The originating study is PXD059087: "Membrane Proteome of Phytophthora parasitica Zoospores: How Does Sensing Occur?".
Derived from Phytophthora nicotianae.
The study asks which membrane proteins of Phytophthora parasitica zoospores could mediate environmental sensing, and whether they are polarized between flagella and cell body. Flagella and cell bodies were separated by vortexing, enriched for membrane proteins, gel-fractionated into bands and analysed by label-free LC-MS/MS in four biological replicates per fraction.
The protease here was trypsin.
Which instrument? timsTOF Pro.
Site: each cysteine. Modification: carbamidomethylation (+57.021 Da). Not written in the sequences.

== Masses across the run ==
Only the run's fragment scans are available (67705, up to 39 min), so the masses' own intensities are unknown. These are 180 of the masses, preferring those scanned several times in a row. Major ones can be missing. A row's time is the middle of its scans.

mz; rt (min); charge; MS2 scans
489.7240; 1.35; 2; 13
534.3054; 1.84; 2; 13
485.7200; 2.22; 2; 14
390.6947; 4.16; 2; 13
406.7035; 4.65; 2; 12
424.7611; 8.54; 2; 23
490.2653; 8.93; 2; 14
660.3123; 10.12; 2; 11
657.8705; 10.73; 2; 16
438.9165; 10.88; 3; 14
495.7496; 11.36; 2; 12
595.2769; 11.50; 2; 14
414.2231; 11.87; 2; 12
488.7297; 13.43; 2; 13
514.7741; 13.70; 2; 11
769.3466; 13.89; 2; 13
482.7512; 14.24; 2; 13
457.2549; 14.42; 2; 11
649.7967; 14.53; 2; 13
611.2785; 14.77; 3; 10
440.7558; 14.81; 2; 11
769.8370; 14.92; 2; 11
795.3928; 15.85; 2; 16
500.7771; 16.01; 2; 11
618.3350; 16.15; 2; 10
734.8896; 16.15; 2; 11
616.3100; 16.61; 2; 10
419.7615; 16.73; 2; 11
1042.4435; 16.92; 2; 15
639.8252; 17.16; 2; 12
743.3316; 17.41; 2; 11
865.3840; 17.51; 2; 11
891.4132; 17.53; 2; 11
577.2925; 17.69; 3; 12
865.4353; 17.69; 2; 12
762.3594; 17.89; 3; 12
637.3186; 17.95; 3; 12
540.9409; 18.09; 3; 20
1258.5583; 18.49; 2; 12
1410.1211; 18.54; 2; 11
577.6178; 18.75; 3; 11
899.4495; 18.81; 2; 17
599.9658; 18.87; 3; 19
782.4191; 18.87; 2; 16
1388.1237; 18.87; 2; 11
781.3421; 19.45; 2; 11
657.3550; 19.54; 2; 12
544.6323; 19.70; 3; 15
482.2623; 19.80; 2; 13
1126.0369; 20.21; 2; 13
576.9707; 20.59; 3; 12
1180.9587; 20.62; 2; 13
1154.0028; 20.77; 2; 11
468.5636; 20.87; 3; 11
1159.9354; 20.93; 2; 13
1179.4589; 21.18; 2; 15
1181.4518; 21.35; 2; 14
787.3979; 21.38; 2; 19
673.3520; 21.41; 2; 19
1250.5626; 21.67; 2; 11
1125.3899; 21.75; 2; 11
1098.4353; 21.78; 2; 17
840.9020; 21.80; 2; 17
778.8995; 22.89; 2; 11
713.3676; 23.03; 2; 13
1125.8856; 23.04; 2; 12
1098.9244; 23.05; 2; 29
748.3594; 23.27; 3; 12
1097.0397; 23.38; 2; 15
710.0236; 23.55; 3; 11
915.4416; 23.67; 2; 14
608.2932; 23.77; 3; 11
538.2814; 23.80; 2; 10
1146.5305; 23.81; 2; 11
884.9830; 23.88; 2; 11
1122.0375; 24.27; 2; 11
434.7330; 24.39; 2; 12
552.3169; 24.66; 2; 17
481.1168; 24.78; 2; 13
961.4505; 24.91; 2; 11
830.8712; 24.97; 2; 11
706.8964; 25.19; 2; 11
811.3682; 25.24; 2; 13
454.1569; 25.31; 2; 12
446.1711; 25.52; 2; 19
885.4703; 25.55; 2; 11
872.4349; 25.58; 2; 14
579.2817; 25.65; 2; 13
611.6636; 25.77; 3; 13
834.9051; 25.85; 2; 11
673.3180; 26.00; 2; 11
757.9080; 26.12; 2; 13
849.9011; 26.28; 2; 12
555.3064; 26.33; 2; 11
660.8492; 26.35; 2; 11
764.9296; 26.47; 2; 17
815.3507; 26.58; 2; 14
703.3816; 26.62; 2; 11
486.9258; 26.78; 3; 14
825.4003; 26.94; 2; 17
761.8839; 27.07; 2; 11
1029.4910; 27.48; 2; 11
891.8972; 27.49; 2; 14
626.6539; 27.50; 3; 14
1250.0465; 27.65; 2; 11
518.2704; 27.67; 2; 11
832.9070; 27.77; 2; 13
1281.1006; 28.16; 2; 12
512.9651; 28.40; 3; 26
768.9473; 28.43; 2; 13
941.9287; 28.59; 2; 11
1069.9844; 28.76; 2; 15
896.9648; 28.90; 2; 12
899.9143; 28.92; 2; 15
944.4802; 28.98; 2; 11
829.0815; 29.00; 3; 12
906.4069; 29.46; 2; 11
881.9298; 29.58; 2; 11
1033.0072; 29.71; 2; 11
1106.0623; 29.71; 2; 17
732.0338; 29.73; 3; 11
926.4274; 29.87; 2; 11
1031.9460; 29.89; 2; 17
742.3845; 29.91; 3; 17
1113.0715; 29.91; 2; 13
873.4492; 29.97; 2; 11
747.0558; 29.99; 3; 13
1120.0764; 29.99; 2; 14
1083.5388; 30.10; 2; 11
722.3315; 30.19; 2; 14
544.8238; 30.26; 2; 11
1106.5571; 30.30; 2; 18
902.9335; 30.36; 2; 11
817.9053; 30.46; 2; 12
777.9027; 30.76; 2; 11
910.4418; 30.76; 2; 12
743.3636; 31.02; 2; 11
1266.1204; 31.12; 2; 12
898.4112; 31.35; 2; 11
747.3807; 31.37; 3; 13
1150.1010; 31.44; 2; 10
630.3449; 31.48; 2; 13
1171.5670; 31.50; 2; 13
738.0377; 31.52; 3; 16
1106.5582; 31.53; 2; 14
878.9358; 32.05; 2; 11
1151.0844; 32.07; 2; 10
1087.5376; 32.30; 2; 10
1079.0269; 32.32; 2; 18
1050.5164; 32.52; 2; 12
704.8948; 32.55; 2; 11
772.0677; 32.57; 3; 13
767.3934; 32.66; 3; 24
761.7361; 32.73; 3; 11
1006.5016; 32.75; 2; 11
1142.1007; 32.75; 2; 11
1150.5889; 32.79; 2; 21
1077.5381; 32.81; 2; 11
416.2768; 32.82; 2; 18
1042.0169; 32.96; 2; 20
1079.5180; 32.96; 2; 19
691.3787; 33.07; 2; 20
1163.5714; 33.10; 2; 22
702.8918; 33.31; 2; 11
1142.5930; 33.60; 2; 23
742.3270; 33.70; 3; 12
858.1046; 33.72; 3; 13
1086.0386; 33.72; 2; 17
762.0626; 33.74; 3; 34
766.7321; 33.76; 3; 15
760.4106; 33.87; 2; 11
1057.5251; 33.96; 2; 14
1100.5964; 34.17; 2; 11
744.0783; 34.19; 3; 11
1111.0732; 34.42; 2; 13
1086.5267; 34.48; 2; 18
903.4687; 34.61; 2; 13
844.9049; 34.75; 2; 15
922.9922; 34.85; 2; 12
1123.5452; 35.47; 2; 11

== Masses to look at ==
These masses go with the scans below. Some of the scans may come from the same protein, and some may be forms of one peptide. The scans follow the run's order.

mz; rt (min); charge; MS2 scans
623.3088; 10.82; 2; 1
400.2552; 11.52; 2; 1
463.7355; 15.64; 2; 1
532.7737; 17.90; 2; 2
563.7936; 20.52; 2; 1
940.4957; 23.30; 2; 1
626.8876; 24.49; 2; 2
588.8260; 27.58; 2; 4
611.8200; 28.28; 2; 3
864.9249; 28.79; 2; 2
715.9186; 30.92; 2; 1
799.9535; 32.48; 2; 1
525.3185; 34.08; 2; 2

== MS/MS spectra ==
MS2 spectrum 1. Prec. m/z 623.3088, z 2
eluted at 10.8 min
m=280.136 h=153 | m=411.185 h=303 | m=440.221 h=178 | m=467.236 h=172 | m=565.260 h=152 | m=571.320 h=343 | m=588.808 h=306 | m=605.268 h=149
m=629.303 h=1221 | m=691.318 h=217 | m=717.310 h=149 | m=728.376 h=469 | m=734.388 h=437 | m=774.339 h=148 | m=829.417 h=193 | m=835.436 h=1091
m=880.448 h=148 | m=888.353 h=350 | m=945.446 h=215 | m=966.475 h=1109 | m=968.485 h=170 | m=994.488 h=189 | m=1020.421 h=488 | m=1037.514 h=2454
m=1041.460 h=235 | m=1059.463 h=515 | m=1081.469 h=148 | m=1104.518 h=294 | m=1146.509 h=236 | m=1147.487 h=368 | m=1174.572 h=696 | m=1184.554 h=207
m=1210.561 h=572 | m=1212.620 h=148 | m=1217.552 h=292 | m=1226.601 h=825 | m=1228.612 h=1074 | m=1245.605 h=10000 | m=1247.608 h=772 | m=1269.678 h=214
Match: AHAMTYPEAVR - 0.99
Protein: Isocitrate lyase (L916_16436, W2I917)
Explained peaks:
- 411.185: b4+
- 571.320: y5+
- 734.388: y6+
- 835.436: y7+
- 966.475: y8+
- 1037.514: y9+
- 1174.572: y10+
- 1245.605: precursor+

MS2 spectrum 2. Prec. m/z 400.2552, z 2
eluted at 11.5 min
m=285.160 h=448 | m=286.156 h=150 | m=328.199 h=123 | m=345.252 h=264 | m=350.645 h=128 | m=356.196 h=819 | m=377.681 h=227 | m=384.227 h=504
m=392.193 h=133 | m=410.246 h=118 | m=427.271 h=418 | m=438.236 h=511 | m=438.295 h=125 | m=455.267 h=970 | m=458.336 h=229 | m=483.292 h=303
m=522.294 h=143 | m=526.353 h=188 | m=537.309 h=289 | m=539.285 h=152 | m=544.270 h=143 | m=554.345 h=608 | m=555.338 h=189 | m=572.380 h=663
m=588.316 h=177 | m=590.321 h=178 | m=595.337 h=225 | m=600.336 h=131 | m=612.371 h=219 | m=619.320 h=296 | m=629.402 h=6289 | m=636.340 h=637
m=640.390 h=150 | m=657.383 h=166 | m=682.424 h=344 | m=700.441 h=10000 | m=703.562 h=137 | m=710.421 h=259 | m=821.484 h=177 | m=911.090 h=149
Match: VAGNLVVK - 0.99
Protein: BEACH domain-containing protein lvsA (AM587_10010330, A0A0W8BVE8)
Explained peaks:
- 285.160: int GNL
- 345.252: y3+
- 356.196: int AGNL
- 384.227: int GNLV
- 427.271: a5+
- 438.236: b5-NH3+
- 455.267: b5+
- 458.336: y4+
- 537.309: b6-NH3+
- 572.380: y5+
- 612.371: y6-NH3+
- 629.402: y6+
- 700.441: y7+

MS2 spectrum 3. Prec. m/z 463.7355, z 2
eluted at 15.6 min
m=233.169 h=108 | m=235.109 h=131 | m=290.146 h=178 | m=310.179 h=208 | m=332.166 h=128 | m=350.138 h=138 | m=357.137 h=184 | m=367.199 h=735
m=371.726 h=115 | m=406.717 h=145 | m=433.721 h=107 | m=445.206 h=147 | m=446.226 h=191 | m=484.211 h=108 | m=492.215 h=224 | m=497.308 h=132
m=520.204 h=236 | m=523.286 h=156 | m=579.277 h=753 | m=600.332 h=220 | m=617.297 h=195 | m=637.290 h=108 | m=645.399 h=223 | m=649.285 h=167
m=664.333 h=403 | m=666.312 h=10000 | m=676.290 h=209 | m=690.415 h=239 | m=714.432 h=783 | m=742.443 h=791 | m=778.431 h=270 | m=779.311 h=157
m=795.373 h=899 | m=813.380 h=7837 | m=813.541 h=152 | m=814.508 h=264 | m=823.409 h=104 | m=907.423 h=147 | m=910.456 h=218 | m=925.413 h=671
Match: LFSDPGYK - 0.90
Protein: BEACH domain-containing protein lvsA (AM587_10010330, A0A0W8BVE8)
Explained peaks:
- 233.169: a2+
- 235.109: int FS
- 290.146: y5++
- 310.179: y2+
- 350.138: int FSD
- 367.199: y3+
- 445.206: b4-H2O+
- 579.277: y5+
- 617.297: b6+
- 649.285: y6-NH3+
- 666.312: y6+
- 795.373: y7-H2O+
- 813.380: y7+

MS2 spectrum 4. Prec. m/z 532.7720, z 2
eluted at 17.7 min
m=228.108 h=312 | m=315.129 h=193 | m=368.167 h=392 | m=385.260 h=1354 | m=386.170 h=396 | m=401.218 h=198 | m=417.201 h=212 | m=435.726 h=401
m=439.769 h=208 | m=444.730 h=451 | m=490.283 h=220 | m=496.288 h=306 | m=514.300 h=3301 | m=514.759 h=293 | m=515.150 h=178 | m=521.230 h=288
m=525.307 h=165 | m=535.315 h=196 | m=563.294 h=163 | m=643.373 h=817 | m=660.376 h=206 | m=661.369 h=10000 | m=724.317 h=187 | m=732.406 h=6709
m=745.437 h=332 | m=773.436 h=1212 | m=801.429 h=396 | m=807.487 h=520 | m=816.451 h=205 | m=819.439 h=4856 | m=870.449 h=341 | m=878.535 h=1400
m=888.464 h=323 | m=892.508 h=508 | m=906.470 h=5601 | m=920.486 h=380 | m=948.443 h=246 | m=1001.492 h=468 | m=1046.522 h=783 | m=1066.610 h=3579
Match: GTSSAFEPLR - 0.99
Protein: BEACH domain-containing protein lvsA (AM587_10010330, A0A0W8BVE8)
Explained peaks:
- 315.129: b4-H2O+
- 385.260: y3+
- 386.170: b5-H2O+
- 401.218: y7-H2O++
- 444.730: y8-H2O++
- 496.288: y4-H2O+
- 514.300: y4+
- 661.369: y5+
- 732.406: y6+
- 801.429: y7-H2O+
- 819.439: y7+
- 888.464: y8-H2O+
- 906.470: y8+

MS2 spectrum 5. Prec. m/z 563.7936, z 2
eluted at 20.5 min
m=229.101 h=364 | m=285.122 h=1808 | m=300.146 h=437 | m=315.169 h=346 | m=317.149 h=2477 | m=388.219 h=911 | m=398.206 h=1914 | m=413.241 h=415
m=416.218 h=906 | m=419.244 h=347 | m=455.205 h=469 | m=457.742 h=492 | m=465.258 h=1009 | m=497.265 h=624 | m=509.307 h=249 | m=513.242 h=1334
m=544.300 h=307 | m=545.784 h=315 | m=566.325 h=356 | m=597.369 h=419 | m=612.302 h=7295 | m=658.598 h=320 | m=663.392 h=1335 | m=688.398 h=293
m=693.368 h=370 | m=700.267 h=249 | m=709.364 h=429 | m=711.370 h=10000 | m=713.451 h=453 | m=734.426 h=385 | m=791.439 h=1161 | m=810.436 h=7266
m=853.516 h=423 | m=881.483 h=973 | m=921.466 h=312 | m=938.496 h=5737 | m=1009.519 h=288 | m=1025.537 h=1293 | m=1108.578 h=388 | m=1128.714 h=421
Match: TSGAVVVDIHE - 0.99
Protein: BEACH domain-containing protein lvsA (AM587_10010330, A0A0W8BVE8)
Explained peaks:
- 285.122: y2+
- 315.169: int SGAV
- 317.149: b4+
- 388.219: a5+
- 398.206: y3+
- 413.241: int VVVD
- 416.218: b5+
- 513.242: y4+
- 612.302: y5+
- 693.368: y6-H2O+
- 711.370: y6+
- 810.436: y7+
- 881.483: y8+
- 938.496: y9+
- 1025.537: y10+

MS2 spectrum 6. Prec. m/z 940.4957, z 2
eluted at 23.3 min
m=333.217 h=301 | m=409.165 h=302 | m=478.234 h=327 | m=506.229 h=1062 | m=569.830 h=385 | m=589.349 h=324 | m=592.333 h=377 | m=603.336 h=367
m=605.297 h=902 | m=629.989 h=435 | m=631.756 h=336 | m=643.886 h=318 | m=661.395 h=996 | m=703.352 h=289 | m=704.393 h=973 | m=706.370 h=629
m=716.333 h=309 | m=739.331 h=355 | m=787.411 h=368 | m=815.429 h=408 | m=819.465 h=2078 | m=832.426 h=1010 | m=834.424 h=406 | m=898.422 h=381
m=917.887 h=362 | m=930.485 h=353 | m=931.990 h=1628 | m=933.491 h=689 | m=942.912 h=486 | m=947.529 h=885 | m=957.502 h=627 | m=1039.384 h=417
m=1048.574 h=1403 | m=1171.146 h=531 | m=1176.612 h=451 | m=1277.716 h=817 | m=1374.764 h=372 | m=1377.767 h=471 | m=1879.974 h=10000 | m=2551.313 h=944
Match: YENVVVQTQGTGGITVSK - 0.90
Protein: BEACH domain-containing protein lvsA (AM587_10010330, A0A0W8BVE8)
Explained peaks:
- 333.217: y3+
- 478.234: a4+
- 506.229: b4+
- 605.297: b5+
- 661.395: y7+
- 819.465: y9+
- 832.426: b7+
- 931.990: precursor-NH3++
- 947.529: y10+
- 1048.574: y11+
- 1374.764: y14+

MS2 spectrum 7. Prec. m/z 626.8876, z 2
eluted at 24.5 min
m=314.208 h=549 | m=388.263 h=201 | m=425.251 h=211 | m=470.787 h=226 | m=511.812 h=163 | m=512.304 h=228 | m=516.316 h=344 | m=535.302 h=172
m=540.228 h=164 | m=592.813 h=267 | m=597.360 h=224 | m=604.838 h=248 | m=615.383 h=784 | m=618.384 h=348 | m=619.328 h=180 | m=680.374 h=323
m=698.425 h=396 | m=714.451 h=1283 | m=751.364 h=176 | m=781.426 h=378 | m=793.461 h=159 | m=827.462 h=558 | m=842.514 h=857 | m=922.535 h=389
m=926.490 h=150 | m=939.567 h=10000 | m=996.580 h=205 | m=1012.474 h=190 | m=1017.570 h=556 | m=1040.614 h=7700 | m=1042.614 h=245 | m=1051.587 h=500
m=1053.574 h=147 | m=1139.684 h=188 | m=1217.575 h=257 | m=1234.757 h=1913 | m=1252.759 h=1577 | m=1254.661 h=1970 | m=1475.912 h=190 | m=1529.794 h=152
Match: IVTPQVVQQIK - 0.99
Protein: BEACH domain-containing protein lvsA (AM587_10010330, A0A0W8BVE8)
Explained peaks:
- 314.208: b3+
- 516.316: y4+
- 615.383: y5+
- 680.374: int PQVVQQ
- 714.451: y6+
- 842.514: y7+
- 922.535: y8-NH3+
- 939.567: y8+
- 1040.614: y9+
- 1139.684: y10+
- 1252.759: precursor+

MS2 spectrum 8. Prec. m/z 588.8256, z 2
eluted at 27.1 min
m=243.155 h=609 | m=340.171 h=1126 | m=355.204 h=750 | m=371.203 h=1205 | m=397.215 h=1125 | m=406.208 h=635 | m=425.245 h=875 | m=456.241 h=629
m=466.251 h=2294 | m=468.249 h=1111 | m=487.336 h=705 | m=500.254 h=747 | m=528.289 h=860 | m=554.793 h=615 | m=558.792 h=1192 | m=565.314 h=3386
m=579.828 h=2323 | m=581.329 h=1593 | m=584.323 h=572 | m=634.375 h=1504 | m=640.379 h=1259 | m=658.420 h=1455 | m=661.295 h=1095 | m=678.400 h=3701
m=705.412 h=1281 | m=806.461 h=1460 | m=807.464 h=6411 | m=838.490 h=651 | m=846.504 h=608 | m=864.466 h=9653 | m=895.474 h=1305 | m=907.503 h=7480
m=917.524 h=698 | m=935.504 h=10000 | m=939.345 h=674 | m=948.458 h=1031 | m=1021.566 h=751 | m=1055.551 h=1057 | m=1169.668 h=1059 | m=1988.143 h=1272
Match: unidentified

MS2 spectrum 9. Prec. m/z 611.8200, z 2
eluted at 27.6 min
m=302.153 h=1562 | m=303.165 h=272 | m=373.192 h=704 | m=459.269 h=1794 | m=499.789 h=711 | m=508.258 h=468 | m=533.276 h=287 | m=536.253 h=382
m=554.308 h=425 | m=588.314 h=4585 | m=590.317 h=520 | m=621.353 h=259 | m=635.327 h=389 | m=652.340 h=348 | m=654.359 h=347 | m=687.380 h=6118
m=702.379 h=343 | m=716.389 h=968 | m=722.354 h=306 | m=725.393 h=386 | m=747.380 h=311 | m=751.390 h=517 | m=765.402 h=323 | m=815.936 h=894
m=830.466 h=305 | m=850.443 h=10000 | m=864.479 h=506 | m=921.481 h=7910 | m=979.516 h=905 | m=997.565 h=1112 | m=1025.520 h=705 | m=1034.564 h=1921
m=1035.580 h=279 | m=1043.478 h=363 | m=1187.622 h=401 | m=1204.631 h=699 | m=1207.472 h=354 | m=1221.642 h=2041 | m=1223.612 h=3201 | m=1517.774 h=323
Match: GMLAYVEGVQR - 0.99
Protein: Isocitrate lyase (L916_16436, W2I917)
Explained peaks:
- 302.153: b3+
- 373.192: b4+
- 459.269: y4+
- 508.258: a5+
- 536.253: b5+
- 588.314: y5+
- 635.327: b6+
- 687.380: y6+
- 850.443: y7+
- 921.481: y8+
- 1034.564: y9+

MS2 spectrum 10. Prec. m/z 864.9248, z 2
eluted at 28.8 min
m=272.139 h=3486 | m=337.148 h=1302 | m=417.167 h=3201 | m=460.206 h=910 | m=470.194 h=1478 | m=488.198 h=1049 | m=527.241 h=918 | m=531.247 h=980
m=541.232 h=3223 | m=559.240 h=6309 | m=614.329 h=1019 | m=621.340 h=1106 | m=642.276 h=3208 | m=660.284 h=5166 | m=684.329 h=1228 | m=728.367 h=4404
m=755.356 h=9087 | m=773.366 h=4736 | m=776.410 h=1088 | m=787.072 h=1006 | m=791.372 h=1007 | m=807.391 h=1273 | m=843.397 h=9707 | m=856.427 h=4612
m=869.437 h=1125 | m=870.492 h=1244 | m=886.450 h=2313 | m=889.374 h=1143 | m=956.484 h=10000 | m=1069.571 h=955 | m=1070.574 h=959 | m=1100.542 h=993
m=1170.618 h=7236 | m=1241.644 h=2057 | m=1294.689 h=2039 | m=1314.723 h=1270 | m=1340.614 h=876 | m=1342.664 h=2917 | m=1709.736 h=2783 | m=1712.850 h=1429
Match: TDAEAATLLDNNIDPR - 0.99
Protein: Isocitrate lyase (L916_16436, W2I917)
Explained peaks:
- 417.167: b4+
- 460.206: a5+
- 470.194: b5-H2O+
- 488.198: b5+
- 531.247: a6+
- 541.232: b6-H2O+
- 559.240: b6+
- 614.329: y5+
- 621.340: y11++
- 642.276: b7-H2O+
- 660.284: b7+
- 728.367: y6+
- 755.356: b8-H2O+
- 773.366: b8+
- 843.397: y7+
- 856.427: precursor-NH3++
- 886.450: b9+
- 956.484: y8+
- 1069.571: y9+
- 1070.574: y9+ 13C
- 1170.618: y10+
- 1241.644: y11+
- 1294.689: y12-H2O+
- 1342.664: b13+

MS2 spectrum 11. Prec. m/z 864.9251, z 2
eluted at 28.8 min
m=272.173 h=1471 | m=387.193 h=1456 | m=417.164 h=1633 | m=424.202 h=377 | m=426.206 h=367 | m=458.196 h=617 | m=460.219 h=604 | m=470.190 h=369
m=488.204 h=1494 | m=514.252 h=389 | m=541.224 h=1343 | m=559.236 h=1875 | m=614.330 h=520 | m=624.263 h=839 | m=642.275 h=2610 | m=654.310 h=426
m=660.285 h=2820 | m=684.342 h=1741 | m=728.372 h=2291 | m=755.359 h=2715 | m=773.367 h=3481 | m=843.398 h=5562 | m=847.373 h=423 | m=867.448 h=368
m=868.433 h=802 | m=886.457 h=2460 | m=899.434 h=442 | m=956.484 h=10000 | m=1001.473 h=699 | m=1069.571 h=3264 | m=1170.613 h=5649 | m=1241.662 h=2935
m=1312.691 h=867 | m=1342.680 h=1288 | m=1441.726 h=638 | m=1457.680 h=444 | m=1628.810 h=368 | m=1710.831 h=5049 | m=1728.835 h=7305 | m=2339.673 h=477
The same precursor as scan 10 and at about the same time. The peaks in common include that scan's b9+, y5+, y6+, y7+, y8+, y9+, y10+ and y11+.
Match: TDAEAATLLDNNIDPR - 0.99
Protein: Isocitrate lyase (L916_16436, W2I917)
Explained peaks:
- 272.173: y2+
- 387.193: y3+
- 417.164: b4+
- 470.190: b5-H2O+
- 488.204: b5+
- 541.224: b6-H2O+
- 559.236: b6+
- 614.330: y5+
- 642.275: b7-H2O+
- 660.285: b7+
- 728.372: y6+
- 755.359: b8-H2O+
- 773.367: b8+
- 843.398: y7+
- 868.433: b9-H2O+
- 886.457: b9+
- 956.484: y8+
- 1001.473: b10+
- 1069.571: y9+
- 1170.613: y10+
- 1241.662: y11+
- 1312.691: y12+
- 1441.726: y13+
- 1457.680: b14+

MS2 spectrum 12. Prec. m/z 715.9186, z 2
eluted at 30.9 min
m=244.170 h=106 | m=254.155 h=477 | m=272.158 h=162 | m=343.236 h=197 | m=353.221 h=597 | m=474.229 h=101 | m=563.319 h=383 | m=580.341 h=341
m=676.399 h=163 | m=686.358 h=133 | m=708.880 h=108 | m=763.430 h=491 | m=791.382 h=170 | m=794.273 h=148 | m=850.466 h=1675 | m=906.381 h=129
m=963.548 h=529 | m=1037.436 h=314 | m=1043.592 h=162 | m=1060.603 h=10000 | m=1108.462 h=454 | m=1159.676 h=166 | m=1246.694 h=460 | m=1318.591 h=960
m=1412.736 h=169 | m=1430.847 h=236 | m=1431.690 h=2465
Match: ALSVPISSLSTTVR - 0.99
Protein: Leukotriene A-4 hydrolase/aminopeptidase (L914_08003, W2NF70)
Explained peaks:
- 244.170: a3+
- 254.155: b3-H2O+
- 272.158: b3+
- 353.221: b4-H2O+
- 563.319: y5+
- 580.341: y11++
- 676.399: y6+
- 763.430: y7+
- 850.466: y8+
- 963.548: y9+
- 1043.592: y10-NH3+
- 1060.603: y10+
- 1159.676: y11+
- 1246.694: y12+

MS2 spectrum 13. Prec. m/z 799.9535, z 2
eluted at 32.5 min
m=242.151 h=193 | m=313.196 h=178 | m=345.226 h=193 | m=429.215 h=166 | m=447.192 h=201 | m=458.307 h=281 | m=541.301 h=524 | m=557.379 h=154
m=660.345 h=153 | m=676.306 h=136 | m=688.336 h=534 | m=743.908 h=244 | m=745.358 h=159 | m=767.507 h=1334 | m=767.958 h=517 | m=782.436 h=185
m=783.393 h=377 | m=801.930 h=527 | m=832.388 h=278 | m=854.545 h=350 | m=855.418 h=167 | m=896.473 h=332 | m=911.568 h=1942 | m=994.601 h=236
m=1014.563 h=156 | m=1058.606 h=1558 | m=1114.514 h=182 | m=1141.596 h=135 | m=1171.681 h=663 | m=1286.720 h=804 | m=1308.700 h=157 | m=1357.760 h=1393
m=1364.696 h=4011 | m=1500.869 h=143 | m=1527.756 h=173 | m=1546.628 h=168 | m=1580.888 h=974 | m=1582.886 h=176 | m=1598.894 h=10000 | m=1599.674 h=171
Match: LQADIM(ox)GSPLVIVAR - 0.99
Protein: Isocitrate lyase (L916_16436, W2I917)
Explained peaks:
- 242.151: b2+
- 345.226: y3+
- 447.192: int ADIM(ox)
- 458.307: y4+
- 541.301: b5+
- 557.379: y5+
- 660.345: a6+
- 688.336: b6+
- 745.358: b7+
- 767.958: precursor-CH4SO++
- 832.388: b8+
- 854.545: y8+
- 911.568: y9+
- 994.601: y10-CH4SO+
- 1058.606: y10+
- 1141.596: b11+
- 1171.681: y11+
- 1286.720: y12+
- 1357.760: y13+
- 1598.894: precursor+

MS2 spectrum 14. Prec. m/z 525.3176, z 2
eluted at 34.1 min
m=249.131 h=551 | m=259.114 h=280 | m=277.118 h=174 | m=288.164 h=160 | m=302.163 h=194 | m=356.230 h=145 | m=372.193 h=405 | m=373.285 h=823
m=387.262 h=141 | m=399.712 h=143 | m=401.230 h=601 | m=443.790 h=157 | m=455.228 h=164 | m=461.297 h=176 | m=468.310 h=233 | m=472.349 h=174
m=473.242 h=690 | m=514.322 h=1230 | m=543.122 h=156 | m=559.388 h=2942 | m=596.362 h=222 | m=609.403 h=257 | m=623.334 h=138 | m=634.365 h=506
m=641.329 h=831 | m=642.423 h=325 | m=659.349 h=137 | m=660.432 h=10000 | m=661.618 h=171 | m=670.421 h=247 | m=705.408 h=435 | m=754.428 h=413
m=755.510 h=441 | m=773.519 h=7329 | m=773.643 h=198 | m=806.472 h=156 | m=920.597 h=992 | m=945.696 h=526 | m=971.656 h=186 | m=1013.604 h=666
Match: EFLTSVLLK - 0.99
Protein: BEACH domain-containing protein lvsA (AM587_10010330, A0A0W8BVE8)
Explained peaks:
- 259.114: b2-H2O+
- 277.118: b2+
- 372.193: b3-H2O+
- 373.285: y3+
- 387.262: y7++
- 472.349: y4+
- 473.242: b4-H2O+
- 559.388: y5+
- 642.423: y6-H2O+
- 659.349: b6-H2O+
- 660.432: y6+
- 755.510: y7-H2O+
- 773.519: y7+
- 920.597: y8+

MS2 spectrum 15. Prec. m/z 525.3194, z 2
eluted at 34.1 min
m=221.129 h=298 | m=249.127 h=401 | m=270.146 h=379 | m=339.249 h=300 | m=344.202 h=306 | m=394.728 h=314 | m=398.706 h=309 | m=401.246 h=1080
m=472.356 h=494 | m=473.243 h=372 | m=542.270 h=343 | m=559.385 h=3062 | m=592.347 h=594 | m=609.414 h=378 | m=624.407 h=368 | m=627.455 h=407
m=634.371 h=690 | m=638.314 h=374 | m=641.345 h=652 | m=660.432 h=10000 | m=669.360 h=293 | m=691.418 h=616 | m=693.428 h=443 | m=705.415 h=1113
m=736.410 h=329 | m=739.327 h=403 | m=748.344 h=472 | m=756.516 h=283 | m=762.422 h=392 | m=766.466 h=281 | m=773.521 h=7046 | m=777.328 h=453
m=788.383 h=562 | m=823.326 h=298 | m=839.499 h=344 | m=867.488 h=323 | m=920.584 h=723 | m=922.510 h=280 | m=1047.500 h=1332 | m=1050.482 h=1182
The same precursor as scan 14 and at about the same time. The peaks in common include scan 14's y4+, y5+, y6+, y7+ and y8+.
Match: EFLTSVLLK - 0.99
Protein: BEACH domain-containing protein lvsA (AM587_10010330, A0A0W8BVE8)
Explained peaks:
- 249.127: a2+
- 472.356: y4+
- 473.243: b4-H2O+
- 559.385: y5+
- 660.432: y6+
- 773.521: y7+
- 920.584: y8+

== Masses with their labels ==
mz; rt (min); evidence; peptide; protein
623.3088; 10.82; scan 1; AHAMTYPEAVR; Isocitrate lyase (W2I917)
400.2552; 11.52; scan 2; VAGNLVVK; BEACH domain-containing protein lvsA (A0A0W8BVE8)
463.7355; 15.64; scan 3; LFSDPGYK; BEACH domain-containing protein lvsA (A0A0W8BVE8)
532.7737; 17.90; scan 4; GTSSAFEPLR; BEACH domain-containing protein lvsA (A0A0W8BVE8)
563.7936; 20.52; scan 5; TSGAVVVDIHE; BEACH domain-containing protein lvsA (A0A0W8BVE8)
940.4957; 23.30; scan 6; YENVVVQTQGTGGITVSK; BEACH domain-containing protein lvsA (A0A0W8BVE8)
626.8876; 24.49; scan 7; IVTPQVVQQIK; BEACH domain-containing protein lvsA (A0A0W8BVE8)
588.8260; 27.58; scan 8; unknown; -
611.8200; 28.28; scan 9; GMLAYVEGVQR; Isocitrate lyase (W2I917)
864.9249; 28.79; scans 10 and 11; TDAEAATLLDNNIDPR; Isocitrate lyase (W2I917)
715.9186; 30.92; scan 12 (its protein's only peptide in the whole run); ALSVPISSLSTTVR; Leukotriene A-4 hydrolase/aminopeptidase (W2NF70) (rests on one peptide)
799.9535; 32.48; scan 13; LQADIM(ox)GSPLVIVAR; Isocitrate lyase (W2I917)
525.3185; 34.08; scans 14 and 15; EFLTSVLLK; BEACH domain-containing protein lvsA (A0A0W8BVE8)

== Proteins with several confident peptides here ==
- Scans 1, 9, 10, 11 and 13: 4 peptides of Isocitrate lyase (L916_16436, W2I917). These scans cover residues 245-275, 307-317 and 480-490 of its 537 residues.
- Scans 2, 3, 4, 5, 6, 7, 14 and 15: 7 peptides of BEACH domain-containing protein lvsA (AM587_10010330, A0A0W8BVE8). These scans cover residues 3843-3852, 3860-3867, 3896-3904, 3919-3926, 4043-4071 and 5341-5351 of its 5381 residues.